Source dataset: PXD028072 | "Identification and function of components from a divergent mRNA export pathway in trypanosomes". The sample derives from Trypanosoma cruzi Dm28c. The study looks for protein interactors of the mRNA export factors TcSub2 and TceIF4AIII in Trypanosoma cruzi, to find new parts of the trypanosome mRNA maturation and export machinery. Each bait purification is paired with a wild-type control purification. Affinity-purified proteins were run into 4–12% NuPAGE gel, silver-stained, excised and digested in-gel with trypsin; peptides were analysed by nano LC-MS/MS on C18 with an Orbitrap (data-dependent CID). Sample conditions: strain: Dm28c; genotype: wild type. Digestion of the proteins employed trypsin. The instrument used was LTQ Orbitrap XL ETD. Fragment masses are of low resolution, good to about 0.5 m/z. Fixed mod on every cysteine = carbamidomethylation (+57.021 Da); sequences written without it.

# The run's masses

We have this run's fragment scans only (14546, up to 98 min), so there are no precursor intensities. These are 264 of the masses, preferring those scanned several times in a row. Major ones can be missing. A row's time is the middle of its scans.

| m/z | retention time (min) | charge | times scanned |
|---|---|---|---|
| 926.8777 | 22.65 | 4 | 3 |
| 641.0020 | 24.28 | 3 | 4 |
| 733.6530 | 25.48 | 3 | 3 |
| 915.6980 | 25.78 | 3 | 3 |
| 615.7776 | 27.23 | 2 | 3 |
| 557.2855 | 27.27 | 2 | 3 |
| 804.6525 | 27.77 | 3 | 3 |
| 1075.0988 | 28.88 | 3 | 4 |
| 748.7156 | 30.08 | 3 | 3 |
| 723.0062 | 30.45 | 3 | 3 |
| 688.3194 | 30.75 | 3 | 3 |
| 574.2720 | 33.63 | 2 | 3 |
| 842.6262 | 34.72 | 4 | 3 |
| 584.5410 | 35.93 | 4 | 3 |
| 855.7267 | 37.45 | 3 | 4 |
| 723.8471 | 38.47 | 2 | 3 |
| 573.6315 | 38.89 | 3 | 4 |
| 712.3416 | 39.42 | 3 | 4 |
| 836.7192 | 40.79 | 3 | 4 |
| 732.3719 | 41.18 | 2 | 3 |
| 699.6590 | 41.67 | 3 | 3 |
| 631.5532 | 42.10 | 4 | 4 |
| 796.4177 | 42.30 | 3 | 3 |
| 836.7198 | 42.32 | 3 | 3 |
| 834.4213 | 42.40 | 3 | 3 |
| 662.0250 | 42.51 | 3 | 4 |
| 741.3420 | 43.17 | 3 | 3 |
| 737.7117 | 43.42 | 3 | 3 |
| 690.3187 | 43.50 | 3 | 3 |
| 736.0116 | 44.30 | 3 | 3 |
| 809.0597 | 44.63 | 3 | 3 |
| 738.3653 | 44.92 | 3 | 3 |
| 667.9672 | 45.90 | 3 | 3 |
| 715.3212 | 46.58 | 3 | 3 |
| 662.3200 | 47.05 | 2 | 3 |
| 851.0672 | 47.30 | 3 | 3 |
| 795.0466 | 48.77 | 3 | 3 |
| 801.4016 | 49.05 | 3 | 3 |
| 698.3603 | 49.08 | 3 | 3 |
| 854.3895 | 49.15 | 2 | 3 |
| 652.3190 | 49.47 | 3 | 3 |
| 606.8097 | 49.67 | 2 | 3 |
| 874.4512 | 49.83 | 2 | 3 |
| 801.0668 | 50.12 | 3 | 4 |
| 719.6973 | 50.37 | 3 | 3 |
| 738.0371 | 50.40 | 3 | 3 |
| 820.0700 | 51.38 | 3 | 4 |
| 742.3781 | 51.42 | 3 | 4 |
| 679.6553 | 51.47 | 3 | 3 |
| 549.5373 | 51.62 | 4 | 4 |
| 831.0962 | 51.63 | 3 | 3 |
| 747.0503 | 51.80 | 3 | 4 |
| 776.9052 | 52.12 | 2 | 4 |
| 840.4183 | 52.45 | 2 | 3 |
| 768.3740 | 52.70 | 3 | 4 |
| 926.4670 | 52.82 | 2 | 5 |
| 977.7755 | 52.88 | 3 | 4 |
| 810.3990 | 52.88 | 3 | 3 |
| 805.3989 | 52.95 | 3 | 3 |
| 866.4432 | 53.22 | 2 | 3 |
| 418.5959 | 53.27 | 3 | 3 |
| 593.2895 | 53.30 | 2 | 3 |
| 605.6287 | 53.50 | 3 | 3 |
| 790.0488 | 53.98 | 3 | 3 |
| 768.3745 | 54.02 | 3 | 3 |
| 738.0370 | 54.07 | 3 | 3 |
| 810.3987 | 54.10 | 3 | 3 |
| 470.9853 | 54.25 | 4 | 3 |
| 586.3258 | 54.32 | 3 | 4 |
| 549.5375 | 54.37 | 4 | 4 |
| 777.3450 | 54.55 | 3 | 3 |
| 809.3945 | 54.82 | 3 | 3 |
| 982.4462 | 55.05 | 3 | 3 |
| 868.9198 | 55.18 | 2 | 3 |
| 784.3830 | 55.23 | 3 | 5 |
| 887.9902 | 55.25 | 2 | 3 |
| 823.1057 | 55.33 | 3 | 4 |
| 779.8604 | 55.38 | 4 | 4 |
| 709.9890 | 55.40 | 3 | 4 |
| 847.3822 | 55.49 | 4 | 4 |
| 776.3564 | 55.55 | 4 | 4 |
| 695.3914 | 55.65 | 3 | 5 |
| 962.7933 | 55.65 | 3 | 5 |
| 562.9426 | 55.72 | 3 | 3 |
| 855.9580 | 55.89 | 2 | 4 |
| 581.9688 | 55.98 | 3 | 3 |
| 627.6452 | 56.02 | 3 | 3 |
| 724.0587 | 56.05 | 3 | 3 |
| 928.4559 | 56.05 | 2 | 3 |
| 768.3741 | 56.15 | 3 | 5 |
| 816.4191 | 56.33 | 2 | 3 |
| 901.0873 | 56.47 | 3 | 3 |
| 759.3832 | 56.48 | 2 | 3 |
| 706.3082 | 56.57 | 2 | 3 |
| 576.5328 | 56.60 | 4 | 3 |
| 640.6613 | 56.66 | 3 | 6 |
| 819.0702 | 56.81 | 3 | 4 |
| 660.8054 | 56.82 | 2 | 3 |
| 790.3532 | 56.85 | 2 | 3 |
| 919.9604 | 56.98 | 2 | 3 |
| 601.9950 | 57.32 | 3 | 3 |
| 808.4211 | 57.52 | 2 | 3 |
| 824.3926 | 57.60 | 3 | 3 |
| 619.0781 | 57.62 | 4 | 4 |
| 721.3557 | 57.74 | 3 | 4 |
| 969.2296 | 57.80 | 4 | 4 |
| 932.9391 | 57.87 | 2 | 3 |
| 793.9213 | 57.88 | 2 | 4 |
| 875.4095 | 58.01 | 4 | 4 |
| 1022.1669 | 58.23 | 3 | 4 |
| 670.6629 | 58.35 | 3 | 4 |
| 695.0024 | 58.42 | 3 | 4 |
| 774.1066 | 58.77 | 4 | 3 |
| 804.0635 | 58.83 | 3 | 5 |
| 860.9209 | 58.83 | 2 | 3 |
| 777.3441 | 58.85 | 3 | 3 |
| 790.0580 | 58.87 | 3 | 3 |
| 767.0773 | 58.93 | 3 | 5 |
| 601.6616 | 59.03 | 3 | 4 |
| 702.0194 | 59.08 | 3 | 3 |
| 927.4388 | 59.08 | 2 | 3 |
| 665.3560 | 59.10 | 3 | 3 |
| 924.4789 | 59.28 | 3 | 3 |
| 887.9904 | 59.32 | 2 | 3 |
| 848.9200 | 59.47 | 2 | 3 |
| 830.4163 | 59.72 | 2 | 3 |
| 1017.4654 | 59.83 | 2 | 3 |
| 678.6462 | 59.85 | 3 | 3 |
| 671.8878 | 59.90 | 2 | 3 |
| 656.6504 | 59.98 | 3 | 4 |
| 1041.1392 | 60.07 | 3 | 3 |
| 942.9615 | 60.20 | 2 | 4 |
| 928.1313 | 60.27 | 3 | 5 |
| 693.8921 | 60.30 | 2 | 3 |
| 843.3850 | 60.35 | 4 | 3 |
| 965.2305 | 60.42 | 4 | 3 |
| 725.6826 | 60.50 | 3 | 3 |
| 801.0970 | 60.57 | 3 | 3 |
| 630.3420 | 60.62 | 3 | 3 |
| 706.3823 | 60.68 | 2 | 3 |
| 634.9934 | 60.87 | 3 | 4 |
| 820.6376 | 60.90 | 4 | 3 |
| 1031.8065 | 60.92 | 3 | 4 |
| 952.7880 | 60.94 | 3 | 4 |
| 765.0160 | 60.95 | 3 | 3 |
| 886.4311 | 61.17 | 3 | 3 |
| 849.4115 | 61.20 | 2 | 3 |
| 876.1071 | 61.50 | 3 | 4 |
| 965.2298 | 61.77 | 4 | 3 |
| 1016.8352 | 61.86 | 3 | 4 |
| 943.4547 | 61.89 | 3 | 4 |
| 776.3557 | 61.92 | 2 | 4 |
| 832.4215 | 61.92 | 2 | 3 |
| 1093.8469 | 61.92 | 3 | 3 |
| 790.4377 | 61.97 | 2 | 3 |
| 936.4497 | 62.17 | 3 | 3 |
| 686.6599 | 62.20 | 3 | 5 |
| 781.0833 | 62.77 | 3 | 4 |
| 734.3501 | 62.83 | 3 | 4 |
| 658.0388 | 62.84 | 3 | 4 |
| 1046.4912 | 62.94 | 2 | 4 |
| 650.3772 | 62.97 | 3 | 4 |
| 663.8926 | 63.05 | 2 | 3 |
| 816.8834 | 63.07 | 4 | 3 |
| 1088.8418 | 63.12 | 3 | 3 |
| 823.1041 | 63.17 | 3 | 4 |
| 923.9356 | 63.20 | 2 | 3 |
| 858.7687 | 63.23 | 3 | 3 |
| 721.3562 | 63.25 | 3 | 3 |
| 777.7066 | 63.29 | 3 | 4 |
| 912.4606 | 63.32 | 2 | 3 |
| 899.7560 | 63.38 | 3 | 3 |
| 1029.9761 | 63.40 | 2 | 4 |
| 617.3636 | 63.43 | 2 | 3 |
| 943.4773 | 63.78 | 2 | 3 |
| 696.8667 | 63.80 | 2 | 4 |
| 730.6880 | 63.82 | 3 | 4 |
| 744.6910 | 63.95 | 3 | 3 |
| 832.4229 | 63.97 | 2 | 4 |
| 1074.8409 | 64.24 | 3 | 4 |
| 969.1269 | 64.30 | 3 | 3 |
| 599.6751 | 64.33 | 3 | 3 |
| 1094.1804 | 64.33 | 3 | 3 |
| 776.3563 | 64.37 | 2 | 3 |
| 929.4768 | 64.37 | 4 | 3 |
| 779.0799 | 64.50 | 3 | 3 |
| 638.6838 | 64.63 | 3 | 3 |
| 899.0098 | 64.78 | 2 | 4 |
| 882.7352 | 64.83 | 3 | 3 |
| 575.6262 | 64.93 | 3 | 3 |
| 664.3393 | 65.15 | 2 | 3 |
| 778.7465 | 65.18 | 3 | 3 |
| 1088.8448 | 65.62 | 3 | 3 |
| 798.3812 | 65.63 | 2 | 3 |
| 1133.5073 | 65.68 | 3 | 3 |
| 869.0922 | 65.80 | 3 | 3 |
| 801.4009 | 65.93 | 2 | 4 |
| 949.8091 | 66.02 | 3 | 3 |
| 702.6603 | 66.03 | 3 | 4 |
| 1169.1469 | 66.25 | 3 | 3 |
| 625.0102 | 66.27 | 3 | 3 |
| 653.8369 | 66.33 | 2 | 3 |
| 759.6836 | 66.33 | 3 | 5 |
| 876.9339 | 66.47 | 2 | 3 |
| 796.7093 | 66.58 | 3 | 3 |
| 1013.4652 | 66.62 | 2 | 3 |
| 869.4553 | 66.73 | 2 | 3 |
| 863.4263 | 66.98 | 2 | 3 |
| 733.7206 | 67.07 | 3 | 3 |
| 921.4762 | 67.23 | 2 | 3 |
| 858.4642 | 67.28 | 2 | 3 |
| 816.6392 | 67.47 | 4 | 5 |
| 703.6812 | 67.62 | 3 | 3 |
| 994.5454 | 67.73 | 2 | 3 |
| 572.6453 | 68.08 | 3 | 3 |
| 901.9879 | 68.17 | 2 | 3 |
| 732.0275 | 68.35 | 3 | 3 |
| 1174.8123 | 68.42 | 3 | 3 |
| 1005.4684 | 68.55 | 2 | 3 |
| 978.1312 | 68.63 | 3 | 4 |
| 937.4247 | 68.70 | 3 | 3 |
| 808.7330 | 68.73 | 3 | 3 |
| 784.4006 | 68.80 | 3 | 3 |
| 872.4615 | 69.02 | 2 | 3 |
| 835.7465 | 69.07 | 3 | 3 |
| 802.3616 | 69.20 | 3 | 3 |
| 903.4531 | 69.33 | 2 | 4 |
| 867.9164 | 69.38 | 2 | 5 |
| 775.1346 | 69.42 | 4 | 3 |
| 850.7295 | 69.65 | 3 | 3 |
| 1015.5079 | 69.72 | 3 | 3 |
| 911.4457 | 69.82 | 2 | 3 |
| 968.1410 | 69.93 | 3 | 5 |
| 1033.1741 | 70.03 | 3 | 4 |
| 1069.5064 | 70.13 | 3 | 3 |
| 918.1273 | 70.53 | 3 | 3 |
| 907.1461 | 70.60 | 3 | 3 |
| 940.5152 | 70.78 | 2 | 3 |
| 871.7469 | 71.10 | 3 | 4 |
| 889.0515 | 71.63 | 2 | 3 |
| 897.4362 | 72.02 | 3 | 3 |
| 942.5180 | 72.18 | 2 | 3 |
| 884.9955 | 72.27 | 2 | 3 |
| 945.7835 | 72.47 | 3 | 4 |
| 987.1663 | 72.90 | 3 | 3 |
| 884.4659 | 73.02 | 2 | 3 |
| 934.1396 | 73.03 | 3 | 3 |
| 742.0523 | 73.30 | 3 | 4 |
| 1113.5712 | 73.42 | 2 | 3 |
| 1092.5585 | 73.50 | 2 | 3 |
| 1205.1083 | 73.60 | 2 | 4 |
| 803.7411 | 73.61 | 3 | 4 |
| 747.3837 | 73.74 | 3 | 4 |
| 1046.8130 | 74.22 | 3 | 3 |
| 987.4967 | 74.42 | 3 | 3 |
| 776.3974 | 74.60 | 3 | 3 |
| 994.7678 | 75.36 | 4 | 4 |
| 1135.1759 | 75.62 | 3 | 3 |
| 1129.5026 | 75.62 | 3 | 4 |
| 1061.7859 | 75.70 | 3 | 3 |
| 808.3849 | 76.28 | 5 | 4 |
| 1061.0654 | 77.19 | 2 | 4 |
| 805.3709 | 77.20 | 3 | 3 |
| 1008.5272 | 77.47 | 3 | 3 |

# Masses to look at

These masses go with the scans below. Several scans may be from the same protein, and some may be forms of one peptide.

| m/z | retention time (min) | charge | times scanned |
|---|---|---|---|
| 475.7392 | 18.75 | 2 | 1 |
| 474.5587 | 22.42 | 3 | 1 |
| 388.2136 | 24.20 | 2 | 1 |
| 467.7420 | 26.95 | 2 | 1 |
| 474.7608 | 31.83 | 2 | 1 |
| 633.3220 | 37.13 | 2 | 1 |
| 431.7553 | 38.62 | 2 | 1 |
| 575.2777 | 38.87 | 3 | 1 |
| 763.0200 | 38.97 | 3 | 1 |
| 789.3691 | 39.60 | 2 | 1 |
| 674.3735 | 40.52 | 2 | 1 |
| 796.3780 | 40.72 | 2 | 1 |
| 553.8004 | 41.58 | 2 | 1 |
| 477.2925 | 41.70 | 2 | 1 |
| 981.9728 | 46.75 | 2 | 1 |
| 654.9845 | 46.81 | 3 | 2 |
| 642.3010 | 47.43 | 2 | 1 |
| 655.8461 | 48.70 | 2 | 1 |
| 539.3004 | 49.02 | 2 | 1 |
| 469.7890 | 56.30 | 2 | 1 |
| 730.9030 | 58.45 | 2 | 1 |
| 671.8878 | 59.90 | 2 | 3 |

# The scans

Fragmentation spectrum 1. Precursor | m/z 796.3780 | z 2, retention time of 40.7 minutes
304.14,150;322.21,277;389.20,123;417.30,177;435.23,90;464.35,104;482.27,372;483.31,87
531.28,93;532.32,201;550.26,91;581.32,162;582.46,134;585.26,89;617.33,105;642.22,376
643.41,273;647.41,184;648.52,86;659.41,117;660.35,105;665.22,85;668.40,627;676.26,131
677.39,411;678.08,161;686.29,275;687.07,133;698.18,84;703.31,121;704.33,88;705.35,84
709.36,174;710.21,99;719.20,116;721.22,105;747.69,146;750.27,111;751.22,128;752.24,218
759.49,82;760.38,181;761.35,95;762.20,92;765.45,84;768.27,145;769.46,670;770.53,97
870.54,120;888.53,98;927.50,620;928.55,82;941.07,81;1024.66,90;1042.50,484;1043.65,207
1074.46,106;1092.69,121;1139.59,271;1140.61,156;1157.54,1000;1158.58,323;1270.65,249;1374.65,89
What each peak is: y4 (482.27), y5 +V (581.32), y6 +S (668.40), y7 +T (769.46), y8 +T (870.54), y9 +G (927.50), y10 +D (1042.50), y11 +D (1157.54), y12 +I (1270.65), b3 +GYT (322.21), b4 +I (435.23), b5 +D (550.26), b6 +D (665.22), b13 (1374.65), y13-H2O++ (677.39), b3-H2O (304.14), b4-H2O (417.30), b5-H2O (532.32), y9++ or y4-H2O (464.35), y4 iso1 (483.31), y7 iso1 (770.53), y9 iso1 (928.55), y10 iso1 (1043.65), y11 iso1 (1158.58)
Sequence: GYTIDDGTTSVYTAK
How sure: 99%
From: Glutamate dehydrogenase (TCDM_03103, V5B4M0)

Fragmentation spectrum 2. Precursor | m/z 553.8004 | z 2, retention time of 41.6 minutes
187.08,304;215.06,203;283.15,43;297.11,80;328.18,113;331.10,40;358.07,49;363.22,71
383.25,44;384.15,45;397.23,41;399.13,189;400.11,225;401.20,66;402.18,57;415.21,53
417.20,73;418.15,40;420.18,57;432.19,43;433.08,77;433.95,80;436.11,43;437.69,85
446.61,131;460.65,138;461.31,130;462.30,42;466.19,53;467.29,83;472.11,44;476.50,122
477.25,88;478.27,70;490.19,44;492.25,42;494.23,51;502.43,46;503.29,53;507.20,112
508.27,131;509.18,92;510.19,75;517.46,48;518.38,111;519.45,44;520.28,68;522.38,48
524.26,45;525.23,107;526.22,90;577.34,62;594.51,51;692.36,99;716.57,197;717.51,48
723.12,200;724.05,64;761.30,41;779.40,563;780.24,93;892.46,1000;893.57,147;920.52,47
What each peak is: y3 +SEK (363.22), y5 +TL (577.34), y6 +D (692.36), y7 +S (779.40), y8 +I (892.46), y9++ +L (503.29), b2 +TL (215.06), b3 +I (328.18), b4 +S (415.21), y7-H2O (761.30), b4-H2O (397.23), a2 (187.08), y7 iso1 (780.24), y8 iso1 (893.57)
Sequence: TLISDTLSEK
How sure: 99%
From: Glutamate dehydrogenase (TCDM_03103, V5B4M0)

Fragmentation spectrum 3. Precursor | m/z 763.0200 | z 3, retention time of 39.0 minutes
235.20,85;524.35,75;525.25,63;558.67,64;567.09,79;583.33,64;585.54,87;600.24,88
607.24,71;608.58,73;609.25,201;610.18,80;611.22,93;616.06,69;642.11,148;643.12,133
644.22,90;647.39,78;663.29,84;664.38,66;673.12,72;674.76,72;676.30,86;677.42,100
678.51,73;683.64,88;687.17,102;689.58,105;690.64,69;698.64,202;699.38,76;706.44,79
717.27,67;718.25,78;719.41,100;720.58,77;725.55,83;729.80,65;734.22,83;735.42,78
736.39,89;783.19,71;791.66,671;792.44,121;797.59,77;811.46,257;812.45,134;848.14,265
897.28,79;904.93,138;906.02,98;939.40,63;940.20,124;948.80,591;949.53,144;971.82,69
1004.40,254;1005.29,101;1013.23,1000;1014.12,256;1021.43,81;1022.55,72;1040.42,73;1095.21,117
What each peak is: y4 (524.35), y7 +GDD (811.46), y8 +Q (939.40), y9 +T (1040.42), y11++ +NK (642.11), y12++ +L (698.64), y14++ +AD (791.66), y15++ +L (848.14), y16++ +N (904.93), y17++ +S (948.80), y18++ +E (1013.23), b6 (706.44), b12++ (674.76), b17++ (940.20), y6-H2O (736.39), a2 (235.20), y7 iso1 (812.45)
Sequence: VYESNLADLNKTQGDDDAYR
How sure: 99%
From: Small ribosomal subunit protein eS1B (Tc00.1047053511001.9, Q4DZ41) (or a close relative)

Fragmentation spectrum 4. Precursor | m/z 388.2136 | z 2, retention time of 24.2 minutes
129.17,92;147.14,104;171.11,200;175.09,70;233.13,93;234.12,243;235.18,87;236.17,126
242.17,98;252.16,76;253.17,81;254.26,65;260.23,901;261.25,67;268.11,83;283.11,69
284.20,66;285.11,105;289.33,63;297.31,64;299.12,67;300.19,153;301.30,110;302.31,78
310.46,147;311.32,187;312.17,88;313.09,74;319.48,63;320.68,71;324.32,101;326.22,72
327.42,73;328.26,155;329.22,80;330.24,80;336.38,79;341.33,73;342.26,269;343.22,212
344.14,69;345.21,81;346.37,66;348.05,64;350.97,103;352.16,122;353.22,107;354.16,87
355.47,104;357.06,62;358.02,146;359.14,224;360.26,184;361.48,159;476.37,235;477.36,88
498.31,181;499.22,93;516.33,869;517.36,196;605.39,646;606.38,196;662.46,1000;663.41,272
What each peak is: y1 +K (147.14), y2 +I (260.23), y4 +TD (476.37), y5 +E (605.39), y6 +G (662.46), b2 +LG (171.11), b3 +E (300.19), b5 +TD (516.33), y1-H2O (129.17), b5-H2O (498.31), y4 iso1 (477.36), b5 iso1 (517.36), y5 iso1 (606.38), y6 iso1 (663.41)
Sequence: LGETDIK
How sure: 80%
Other candidates: something unlisted (20%)
From: Glutamate dehydrogenase (TCDM_03103, V5B4M0), if the peptide is right

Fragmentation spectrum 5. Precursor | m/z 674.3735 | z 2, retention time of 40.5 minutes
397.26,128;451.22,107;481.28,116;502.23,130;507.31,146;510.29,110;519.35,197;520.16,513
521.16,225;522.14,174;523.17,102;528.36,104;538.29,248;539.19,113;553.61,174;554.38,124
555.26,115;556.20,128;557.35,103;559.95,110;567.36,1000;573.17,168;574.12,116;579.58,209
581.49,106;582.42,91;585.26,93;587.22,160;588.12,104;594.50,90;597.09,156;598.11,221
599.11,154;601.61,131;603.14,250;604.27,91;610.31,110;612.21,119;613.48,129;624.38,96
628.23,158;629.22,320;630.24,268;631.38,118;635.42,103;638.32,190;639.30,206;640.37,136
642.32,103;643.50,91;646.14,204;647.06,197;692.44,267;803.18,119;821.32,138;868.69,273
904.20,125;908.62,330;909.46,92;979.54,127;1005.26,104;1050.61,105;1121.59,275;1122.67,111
What each peak is: y4 (507.31), y6 +GA (635.42), y7 +G (692.44), y8 +E (821.32), y9 +S (908.62), y10 +A (979.54), y11 +A (1050.61), y12 +A (1121.59), b7-H2O (638.32), y9 iso1 (909.46), y12 iso1 (1122.67)
Sequence: IIAAASEGGANVFK
How sure: 90%
From: aspartate--tRNA ligase (TCDM_08491, V5AS93)

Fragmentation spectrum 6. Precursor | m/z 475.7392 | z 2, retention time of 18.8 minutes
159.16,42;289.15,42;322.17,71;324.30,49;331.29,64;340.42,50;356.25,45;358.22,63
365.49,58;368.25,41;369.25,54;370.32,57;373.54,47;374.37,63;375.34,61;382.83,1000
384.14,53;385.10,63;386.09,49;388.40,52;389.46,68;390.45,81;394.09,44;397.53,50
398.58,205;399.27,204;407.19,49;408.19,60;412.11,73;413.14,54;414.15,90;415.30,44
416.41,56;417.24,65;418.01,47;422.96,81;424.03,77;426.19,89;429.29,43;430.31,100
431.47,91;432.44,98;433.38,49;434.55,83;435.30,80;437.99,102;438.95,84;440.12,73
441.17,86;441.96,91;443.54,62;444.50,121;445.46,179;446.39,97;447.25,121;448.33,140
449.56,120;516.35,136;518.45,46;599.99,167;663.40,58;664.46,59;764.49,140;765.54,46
What each peak is: y3 +VGR (331.29), y4 +N (445.46), y5 +A (516.35), y6 +M[Oxidation] (663.40), y7 +T (764.49), y7++ (382.83), y8++ +V (432.44), b4-H2O (417.24), a2 (159.16), y7 iso1 (765.54)
Sequence: SVTM[Oxidation]ANVGR
How sure: 99%
From: Glutamate dehydrogenase (TCDM_03103, V5B4M0)

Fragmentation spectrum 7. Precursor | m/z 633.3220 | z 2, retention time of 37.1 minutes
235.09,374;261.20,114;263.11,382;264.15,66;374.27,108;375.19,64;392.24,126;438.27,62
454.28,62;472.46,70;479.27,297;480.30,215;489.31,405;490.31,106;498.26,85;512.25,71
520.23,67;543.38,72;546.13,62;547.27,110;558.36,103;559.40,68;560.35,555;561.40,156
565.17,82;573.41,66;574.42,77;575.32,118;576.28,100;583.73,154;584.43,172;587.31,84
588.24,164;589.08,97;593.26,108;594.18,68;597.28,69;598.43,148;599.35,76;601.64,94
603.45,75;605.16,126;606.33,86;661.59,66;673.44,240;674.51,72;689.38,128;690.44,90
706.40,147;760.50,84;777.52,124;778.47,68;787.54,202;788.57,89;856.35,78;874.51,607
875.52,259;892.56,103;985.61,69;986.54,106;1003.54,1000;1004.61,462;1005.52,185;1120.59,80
What each peak is: y2 +NK (261.20), y3 +L (374.27), y4 +D (489.31), y5 +A (560.35), y6 +L (673.44), y7 +N (787.54), y8 +S (874.51), y9 +E (1003.54), y10++ +Y (583.73), b2 +VY (263.11), b3 +E (392.24), b4 +S (479.27), b5 +N (593.26), b6 +L (706.40), b7 +A (777.52), b8 +D (892.56), y5-NH3 (543.38), y9-H2O (985.61), y9-NH3 (986.54), b5-H2O (575.32), b6-NH3 (689.38), a2 (235.09), y4 iso1 (490.31), y5 iso1 (561.40), y6 iso1 (674.51), b7 iso1 (778.47), y7 iso1 (788.57), y8 iso1 (875.52), y9 iso1 (1004.61)
Sequence: VYESNLADLNK
How sure: 99%
From: Small ribosomal subunit protein eS1B (Tc00.1047053511001.9, Q4DZ41) (or a close relative)

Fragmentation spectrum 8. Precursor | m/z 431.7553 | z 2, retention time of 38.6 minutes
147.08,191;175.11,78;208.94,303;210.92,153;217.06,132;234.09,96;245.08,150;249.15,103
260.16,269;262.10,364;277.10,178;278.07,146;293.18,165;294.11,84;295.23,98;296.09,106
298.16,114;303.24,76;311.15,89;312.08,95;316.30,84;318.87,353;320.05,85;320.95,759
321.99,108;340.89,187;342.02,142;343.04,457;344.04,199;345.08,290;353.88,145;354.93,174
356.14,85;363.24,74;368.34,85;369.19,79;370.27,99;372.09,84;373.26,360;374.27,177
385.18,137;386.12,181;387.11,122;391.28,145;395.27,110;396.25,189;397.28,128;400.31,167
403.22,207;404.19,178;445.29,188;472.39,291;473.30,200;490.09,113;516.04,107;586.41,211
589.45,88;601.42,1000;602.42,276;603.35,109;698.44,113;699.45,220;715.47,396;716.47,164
What each peak is: y1 +K (147.08), y2 +L (260.16), y3 +I (373.26), y4 +V (472.39), y5 +E (601.42), y6 +N (715.47), b2 +FN (262.10), b3 +E (391.28), b2-NH3 (245.08), a2 (234.09), a3 (363.24), y6-NH3 or b6-H2O (698.44), y5 iso1 (602.42)
Sequence: FNEVILK
How sure: 99%
From: Glutamate dehydrogenase (TCDM_03103, V5B4M0)

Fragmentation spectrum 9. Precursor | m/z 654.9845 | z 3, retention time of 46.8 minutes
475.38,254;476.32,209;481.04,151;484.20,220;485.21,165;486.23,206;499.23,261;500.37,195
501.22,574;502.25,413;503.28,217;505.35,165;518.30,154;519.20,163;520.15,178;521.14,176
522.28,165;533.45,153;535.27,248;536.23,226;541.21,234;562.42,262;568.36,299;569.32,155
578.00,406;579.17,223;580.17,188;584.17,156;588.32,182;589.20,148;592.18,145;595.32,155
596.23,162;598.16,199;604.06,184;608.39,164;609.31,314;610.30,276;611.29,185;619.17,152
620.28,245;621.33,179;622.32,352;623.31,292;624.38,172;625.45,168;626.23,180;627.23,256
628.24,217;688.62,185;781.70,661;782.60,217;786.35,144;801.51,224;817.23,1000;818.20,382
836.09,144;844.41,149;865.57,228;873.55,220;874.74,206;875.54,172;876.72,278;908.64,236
What each peak is: y4 (475.38), y17++ (844.41), y18++ +Q (908.64), b16++ (801.51), b17++ +Q (865.57), y5 or b6 (588.32), y13++ or b14++ (688.62)
Sequence: FQTGGPDGDLGSNEILQSK
How sure: 90%
From: Glutamate dehydrogenase (TCDM_03103, V5B4M0)

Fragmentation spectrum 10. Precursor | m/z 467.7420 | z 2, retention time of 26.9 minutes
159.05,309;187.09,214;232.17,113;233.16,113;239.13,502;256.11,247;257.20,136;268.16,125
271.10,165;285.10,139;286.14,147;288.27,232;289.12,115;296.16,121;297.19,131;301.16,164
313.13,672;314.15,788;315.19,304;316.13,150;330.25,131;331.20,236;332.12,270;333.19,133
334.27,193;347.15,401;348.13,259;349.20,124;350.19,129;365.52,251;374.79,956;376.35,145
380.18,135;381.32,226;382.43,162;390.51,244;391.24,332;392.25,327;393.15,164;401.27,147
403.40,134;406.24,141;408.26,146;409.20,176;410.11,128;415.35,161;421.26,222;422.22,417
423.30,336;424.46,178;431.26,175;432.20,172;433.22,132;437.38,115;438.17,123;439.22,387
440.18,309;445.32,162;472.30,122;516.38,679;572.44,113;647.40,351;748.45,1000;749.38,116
Compared with scan 6, the neutral mass is about 15.99 Da lighter. Shared peaks include that scan's y3, y4 and y5. Shifted by that mass, divided by the ion's charge: that scan's y6 to 647.40, y7 to 748.45, y7++ to 374.79.
What each peak is: y2 +GR (232.17), y3 +V (331.20), y4 +N (445.32), y5 +A (516.38), y6 +M (647.40), y7 +T (748.45), y7++ (374.79), b2 +SV (187.09), b3 +T (288.27), b4-H2O (401.27), b5-H2O (472.30), a2 (159.05), y7 iso1 (749.38)
Sequence: SVTMANVGR
How sure: 99%
From: Glutamate dehydrogenase (TCDM_03103, V5B4M0)

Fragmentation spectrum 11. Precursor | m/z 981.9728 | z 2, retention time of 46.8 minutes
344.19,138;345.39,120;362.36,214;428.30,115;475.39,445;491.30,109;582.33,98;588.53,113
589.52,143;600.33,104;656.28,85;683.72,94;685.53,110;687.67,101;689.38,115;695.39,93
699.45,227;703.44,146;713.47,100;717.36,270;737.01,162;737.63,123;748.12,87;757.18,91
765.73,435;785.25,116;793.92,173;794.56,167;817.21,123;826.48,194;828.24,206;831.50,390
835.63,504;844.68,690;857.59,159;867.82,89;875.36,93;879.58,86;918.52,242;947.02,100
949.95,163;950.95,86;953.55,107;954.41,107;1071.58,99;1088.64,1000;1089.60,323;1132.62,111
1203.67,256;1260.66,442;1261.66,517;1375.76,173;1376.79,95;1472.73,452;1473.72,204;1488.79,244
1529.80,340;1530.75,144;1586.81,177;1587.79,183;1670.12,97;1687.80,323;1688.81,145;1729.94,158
What each peak is: y3 +QSK (362.36), y4 +L (475.39), y5 +I (588.53), y6 +E (717.36), y7 +N (831.50), y8 +S (918.52), y10 +LG (1088.64), y11 +D (1203.67), y12 +G (1260.66), y13 +D (1375.76), y14 +P (1472.73), y14++ (737.01), y15 +G (1529.80), y15++ (765.73), y16 +G (1586.81), y16++ (793.92), y17 +T (1687.80), y17++ (844.68), b5 (491.30), b7 +PD (703.44), b9 +GD (875.36), b12 +LGS (1132.62), b15 +NEI (1488.79), b17 +LQ (1729.94), y3-H2O (344.19), y6-H2O (699.45), y10-NH3 (1071.58), y17-H2O++ (835.63), y10 iso1 (1089.60), y13 iso1 (1376.79), y14 iso1 (1473.72), y15 iso1 (1530.75), y16 iso1 (1587.79), y17 iso1 (1688.81)
Sequence: FQTGGPDGDLGSNEILQSK
How sure: 99%
From: Glutamate dehydrogenase (TCDM_03103, V5B4M0)

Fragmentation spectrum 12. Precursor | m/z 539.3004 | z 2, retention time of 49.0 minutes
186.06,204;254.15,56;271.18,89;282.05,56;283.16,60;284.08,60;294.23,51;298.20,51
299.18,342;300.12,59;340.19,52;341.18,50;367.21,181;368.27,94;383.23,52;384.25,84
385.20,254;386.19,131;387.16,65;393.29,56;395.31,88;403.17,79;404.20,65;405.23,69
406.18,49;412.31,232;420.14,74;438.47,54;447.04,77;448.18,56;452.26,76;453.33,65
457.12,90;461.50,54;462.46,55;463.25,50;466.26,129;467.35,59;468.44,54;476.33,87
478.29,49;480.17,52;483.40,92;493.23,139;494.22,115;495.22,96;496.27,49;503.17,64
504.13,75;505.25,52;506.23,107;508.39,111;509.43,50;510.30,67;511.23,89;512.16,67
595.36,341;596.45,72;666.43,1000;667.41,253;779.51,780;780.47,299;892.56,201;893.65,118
What each peak is: y2 +FK (294.23), y3 +V (393.29), y4 +D (508.39), y5 +S (595.36), y5++ (298.20), y6 +A (666.43), y7 +L (779.51), y8 +I (892.56), b2 +AN (186.06), b3 +I (299.18), b4 +L (412.31), b5 +A (483.40), b4-NH3 (395.31), b5-NH3 (466.26), a3 (271.18), a4 (384.25), y4 iso1 (509.43), y5 iso1 (596.45), y7 iso1 (780.47), y8 iso1 (893.65)
Sequence: ANILASDVFK
How sure: 99%
From: Glutamate dehydrogenase (TCDM_03103, V5B4M0)

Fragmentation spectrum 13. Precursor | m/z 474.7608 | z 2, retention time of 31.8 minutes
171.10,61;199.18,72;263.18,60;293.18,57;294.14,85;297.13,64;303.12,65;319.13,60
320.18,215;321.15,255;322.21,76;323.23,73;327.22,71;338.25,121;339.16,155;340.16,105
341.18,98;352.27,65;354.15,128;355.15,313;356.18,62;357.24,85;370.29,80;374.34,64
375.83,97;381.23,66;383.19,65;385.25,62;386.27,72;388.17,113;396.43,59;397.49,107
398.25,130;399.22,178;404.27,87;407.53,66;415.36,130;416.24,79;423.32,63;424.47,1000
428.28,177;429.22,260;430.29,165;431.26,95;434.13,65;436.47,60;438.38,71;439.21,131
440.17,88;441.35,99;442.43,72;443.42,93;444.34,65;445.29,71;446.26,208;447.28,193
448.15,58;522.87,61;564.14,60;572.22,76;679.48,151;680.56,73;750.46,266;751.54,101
What each peak is: y2 +FK (294.14), y6 (679.48), y7 +A (750.46), y7++ (375.83), y8++ +P (424.47), b2 +TP (199.18), b4 +AS (357.24), b4-H2O (339.16), a2 (171.10), y6 iso1 (680.56), y7 iso1 (751.54)
Sequence: TPASNAIFK
How sure: 95%
From: aspartate--tRNA ligase (TCDM_08491, V5AS93)

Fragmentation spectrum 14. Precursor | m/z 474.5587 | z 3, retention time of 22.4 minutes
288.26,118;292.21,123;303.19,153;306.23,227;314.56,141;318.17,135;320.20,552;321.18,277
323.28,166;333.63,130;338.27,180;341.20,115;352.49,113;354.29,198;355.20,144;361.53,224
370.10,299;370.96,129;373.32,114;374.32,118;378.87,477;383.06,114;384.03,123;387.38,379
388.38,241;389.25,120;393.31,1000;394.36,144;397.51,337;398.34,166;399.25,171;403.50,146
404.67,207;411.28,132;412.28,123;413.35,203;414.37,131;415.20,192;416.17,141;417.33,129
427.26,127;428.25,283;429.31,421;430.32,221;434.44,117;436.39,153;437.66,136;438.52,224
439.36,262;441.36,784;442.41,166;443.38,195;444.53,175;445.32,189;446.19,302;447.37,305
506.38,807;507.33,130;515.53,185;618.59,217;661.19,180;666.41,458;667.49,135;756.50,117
What each peak is: y2 +MR (306.23), y3 +S (393.31), y4 +I (506.38), y5 +C (666.41), b6 (756.50), b6++ (378.87), b8++ +CI (515.53), y3 iso1 (394.36), y4 iso1 (507.33), y5 iso1 (667.49)
Sequence: VREENQCISMR
How sure: 98%
From: Glutamate dehydrogenase (TCDM_03103, V5B4M0)

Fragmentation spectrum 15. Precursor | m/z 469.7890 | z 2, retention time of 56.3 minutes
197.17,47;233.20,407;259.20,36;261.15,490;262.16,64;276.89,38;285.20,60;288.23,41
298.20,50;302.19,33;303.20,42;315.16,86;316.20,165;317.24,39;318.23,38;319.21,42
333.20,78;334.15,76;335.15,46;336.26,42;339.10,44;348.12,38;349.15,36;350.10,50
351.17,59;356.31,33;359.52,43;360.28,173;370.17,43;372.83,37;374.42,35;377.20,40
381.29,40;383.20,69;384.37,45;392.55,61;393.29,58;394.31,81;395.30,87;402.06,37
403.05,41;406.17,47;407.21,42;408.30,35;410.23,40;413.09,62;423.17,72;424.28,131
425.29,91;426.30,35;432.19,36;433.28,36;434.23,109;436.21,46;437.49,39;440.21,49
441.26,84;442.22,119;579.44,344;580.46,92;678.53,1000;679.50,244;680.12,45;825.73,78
What each peak is: y3 +FTK (395.30), y5 +IA (579.44), y6 +V (678.53), b2 +LF (261.15), b3 +V (360.28), a2 (233.20), y5 iso1 (580.46), y6 iso1 (679.50)
Sequence: LFVIAFTK
How sure: 98%
From: Small ribosomal subunit protein eS1B (Tc00.1047053511001.9, Q4DZ41) (or a close relative)

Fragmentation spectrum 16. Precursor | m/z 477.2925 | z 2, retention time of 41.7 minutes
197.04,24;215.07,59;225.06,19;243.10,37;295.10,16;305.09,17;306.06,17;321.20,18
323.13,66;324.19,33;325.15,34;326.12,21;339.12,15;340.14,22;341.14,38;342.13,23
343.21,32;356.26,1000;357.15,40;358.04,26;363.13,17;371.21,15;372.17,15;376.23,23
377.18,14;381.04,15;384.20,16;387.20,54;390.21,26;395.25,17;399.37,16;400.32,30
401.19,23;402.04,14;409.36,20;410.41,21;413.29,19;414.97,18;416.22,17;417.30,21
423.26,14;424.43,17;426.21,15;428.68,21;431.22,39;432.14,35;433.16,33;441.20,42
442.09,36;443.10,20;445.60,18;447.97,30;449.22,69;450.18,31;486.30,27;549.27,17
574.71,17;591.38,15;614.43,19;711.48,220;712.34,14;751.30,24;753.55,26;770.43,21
What each peak is: y3 +VIR (387.20), y4 +V (486.30), y7 +PGA (711.48), y7++ (356.26), b2 +EI (243.10), b3 +P (340.14), a2 (215.07), y7 iso1 (712.34)
Sequence: EIPGAVVIR
How sure: 25%
Other candidates: EIPGAVVLR (25%); something unlisted (50%)
From: Glutamate dehydrogenase (TCDM_03103, V5B4M0), if the peptide is right

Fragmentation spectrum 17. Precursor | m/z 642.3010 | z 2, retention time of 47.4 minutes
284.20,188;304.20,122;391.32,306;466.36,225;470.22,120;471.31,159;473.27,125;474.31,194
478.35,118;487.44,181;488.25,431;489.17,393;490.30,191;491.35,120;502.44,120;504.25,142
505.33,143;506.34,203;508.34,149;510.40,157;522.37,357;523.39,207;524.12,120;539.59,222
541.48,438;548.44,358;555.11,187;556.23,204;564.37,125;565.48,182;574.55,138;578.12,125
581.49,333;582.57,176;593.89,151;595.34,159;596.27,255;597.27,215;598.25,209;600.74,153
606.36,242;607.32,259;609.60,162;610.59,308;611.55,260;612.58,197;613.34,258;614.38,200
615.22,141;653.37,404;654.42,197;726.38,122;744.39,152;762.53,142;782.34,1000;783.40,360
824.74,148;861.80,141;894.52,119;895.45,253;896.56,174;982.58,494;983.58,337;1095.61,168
What each peak is: y2 +ER (304.20), y3 +S (391.32), y4 +M (522.37), y5 +M (653.37), y6 +E (782.34), y7 +L (895.45), y8 +S (982.58), y9 +L (1095.61), y9++ (548.44), b5 (502.44), b7 +EM (762.53), y4-NH3 (505.33), b3-H2O (284.20), b6-H2O (613.34), b7-H2O (744.39), y5 iso1 (654.42), y6 iso1 (783.40), y7 iso1 (896.56), y8 iso1 (983.58)
Sequence: TSLSLEMMSER
How sure: 99%
From: Glutamate dehydrogenase (TCDM_03103, V5B4M0)

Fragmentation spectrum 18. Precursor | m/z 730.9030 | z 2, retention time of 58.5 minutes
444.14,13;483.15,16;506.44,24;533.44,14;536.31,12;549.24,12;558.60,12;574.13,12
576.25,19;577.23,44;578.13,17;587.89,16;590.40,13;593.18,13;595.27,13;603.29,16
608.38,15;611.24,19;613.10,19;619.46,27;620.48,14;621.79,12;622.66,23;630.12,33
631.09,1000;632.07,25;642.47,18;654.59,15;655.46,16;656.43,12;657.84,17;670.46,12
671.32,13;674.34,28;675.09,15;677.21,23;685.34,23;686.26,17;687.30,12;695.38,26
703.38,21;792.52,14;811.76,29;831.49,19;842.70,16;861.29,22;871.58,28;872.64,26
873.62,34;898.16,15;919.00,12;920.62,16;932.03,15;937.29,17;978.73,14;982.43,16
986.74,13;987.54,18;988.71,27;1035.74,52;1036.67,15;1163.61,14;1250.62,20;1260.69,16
What each peak is: y4 (506.44), y5 +L (619.46), y9 (1035.74), y11++ +PQ (631.09), y5 iso1 (620.48), y9 iso1 (1036.67)
Sequence: LSPQGFLVLTEEK
How sure: 99%
From: Glutamate dehydrogenase (TCDM_03103, V5B4M0)

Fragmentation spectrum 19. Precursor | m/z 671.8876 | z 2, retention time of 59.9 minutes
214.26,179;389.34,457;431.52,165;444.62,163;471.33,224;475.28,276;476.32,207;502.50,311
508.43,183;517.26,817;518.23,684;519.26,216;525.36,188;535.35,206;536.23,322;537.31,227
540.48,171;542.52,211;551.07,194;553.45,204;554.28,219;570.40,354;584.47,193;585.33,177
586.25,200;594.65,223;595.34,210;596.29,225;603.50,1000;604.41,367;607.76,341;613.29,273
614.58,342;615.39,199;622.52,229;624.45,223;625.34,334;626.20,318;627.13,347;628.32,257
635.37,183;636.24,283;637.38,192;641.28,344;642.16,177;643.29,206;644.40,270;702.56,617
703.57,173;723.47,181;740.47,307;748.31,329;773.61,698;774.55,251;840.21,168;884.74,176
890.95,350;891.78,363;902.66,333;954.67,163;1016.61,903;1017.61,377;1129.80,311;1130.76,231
What each peak is: y3 +LTR (389.34), y4 +L (502.50), y5 +T (603.50), y6 +V (702.56), y7 +A (773.61), y8 +E (902.66), y9 +N (1016.61), y10 +I (1129.80), y11++ +N (622.52), b2 +VN (214.26), b5 +INE (570.40), b6 +A (641.28), b7 +V (740.47), b9 +TL (954.67), b5-NH3 (553.45), b6-NH3 (624.45), b7-NH3 (723.47), y5 iso1 (604.41), b6 iso1 (642.16), y6 iso1 (703.57), y7 iso1 (774.55), y9 iso1 (1017.61), y10 iso1 (1130.76)
Sequence: VNINEAVTLLTR
How sure: 99%
From: Small ribosomal subunit protein eS1B (Tc00.1047053511001.9, Q4DZ41) (or a close relative)

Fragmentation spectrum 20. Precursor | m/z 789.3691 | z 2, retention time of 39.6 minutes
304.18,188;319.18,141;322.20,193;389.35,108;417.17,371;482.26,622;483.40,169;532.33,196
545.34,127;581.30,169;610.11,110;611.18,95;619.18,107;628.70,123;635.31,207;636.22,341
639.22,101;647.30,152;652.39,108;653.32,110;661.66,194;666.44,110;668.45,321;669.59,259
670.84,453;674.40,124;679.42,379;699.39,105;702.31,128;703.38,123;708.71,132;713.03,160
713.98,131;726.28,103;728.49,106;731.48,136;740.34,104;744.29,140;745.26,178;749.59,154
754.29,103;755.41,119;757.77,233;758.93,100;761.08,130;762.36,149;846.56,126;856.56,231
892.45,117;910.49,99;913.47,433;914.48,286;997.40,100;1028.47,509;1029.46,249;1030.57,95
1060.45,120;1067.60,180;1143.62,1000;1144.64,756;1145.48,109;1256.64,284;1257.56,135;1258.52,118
What each peak is: y3 +TAK (319.18), y4 +Y (482.26), y5 +V (581.30), y6 +S (668.45), y8 +ST (856.56), y9 +G (913.47), y10 +D (1028.47), y11 +D (1143.62), y12 +I (1256.64), y13++ +T (679.42), y14++ +Y (761.08), b3 +GYT (322.20), b9 (910.49), b10 +S (997.40), b3-H2O (304.18), b4-H2O (417.17), b5-H2O (532.33), b6-H2O (647.30), b9-H2O (892.45), y4 iso1 (483.40), y9 iso1 (914.48), y10 iso1 (1029.46), y11 iso1 (1144.64), y12 iso1 (1257.56)
Sequence: GYTIDDGSTSVYTAK
How sure: 99%
From: a variant or close relative of Glutamate dehydrogenase (TCDM_03103, V5B4M0)

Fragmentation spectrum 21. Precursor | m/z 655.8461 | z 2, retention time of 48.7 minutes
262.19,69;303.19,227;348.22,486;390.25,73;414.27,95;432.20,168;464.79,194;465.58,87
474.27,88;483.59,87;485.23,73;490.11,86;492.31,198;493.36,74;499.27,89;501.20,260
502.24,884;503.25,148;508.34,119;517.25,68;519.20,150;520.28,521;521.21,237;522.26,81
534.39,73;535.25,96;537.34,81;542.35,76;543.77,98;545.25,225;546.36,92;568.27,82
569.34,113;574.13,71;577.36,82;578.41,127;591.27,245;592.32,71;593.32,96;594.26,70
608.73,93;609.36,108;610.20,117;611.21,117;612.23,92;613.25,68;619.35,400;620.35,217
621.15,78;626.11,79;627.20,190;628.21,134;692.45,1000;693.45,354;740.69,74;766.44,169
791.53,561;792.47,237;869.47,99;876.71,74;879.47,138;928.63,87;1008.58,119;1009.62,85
What each peak is: y2 +QR (303.19), y3 +E (432.20), y4 +L (545.25), y5 +F (692.45), y6 +V (791.53), y7 +H (928.63), y7++ (464.79), y8++ +S (508.34), y9++ +A (543.77), b5 (520.28), b6 +V (619.35), b7 +F (766.44), b8 +L (879.47), b9 +E (1008.58), y3-H2O (414.27), b5-H2O (502.24), a5 (492.31), b5 iso1 (521.21), y4 iso1 (546.36), b6 iso1 (620.35), y5 iso1 (693.45), y6 iso1 (792.47), b9 iso1 (1009.62)
Sequence: [Gln->pyro-Glu]-QLASHVFLEQR
How sure: 99%
From: Glutamate dehydrogenase (TCDM_03103, V5B4M0)

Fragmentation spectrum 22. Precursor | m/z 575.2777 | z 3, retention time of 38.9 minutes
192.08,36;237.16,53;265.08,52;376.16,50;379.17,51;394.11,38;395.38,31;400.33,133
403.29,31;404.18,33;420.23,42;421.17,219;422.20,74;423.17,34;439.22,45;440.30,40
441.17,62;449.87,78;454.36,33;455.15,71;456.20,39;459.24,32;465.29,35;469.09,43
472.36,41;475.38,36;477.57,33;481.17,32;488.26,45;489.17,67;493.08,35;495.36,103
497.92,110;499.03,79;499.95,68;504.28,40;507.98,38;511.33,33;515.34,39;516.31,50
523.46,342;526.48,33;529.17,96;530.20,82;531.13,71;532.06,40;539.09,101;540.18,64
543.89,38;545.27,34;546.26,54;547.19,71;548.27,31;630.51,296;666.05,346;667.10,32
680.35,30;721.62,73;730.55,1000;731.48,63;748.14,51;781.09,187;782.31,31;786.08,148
What each peak is: y7++ (400.33), y9++ +FV (523.46), y11++ +DV (630.51), y12++ +A (666.05), y13++ +E (730.55), y14++ +T (781.09), b2 +YT (265.08), b3 +E (394.11), b4 +A (465.29), a2 (237.16)
Sequence: YTEADVFVPCGGRPR
How sure: 99%
From: Glutamate dehydrogenase (TCDM_03103, V5B4M0)

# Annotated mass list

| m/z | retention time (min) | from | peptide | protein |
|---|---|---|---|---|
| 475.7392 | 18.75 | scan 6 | SVTM[Oxidation]ANVGR | Glutamate dehydrogenase (V5B4M0) |
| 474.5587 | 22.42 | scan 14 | VREENQCISMR | Glutamate dehydrogenase (V5B4M0) |
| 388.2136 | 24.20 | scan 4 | LGETDIK (uncertain) | Glutamate dehydrogenase (V5B4M0), if the peptide is right |
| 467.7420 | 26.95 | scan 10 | SVTMANVGR | Glutamate dehydrogenase (V5B4M0) |
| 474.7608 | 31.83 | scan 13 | TPASNAIFK | aspartate--tRNA ligase (V5AS93) |
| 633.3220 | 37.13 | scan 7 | VYESNLADLNK | Tc00.1047053511001.9 (or a close relative) |
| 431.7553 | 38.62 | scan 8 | FNEVILK | Glutamate dehydrogenase (V5B4M0) |
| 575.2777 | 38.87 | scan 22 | YTEADVFVPCGGRPR | Glutamate dehydrogenase (V5B4M0) |
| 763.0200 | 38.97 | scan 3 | VYESNLADLNKTQGDDDAYR | Tc00.1047053511001.9 (or a close relative) |
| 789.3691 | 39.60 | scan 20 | GYTIDDGSTSVYTAK | a variant or close relative of Glutamate dehydrogenase (V5B4M0) |
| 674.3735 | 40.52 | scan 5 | IIAAASEGGANVFK | aspartate--tRNA ligase (V5AS93) |
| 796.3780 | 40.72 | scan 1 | GYTIDDGTTSVYTAK | Glutamate dehydrogenase (V5B4M0) |
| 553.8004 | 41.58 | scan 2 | TLISDTLSEK | Glutamate dehydrogenase (V5B4M0) |
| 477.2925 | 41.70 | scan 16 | EIPGAVVIR (only a guess) | Glutamate dehydrogenase (V5B4M0), if the peptide is right |
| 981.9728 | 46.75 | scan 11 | FQTGGPDGDLGSNEILQSK | Glutamate dehydrogenase (V5B4M0) |
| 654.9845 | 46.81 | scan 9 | FQTGGPDGDLGSNEILQSK | Glutamate dehydrogenase (V5B4M0) |
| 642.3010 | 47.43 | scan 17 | TSLSLEMMSER | Glutamate dehydrogenase (V5B4M0) |
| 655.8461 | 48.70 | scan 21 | [Gln->pyro-Glu]-QLASHVFLEQR | Glutamate dehydrogenase (V5B4M0) |
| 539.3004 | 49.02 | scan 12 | ANILASDVFK | Glutamate dehydrogenase (V5B4M0) |
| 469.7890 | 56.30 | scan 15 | LFVIAFTK | Tc00.1047053511001.9 (or a close relative) |
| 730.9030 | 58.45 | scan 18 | LSPQGFLVLTEEK | Glutamate dehydrogenase (V5B4M0) |
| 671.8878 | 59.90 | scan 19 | VNINEAVTLLTR | Tc00.1047053511001.9 (or a close relative) |

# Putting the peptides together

- Scans 1, 2, 6, 8, 9, 10, 11, 12, 14, 17, 18, 20, 21 and 22: 12 peptides of Glutamate dehydrogenase (TCDM_03103, V5B4M0) or of its close relatives. Scans 4 and 16 may belong here too.
- Scans 3, 7, 15 and 19: 4 peptides of Small ribosomal subunit protein eS1B (Tc00.1047053511001.9, Q4DZ41). These scans cover residues 65-84, 139-146 and 181-192 of its 261 residues. Each could also come from a close relative.
- Scans 5 and 13: 2 peptides of aspartate--tRNA ligase (TCDM_08491, V5AS93). These scans cover residues 220-228 and 254-267 of its 564 residues.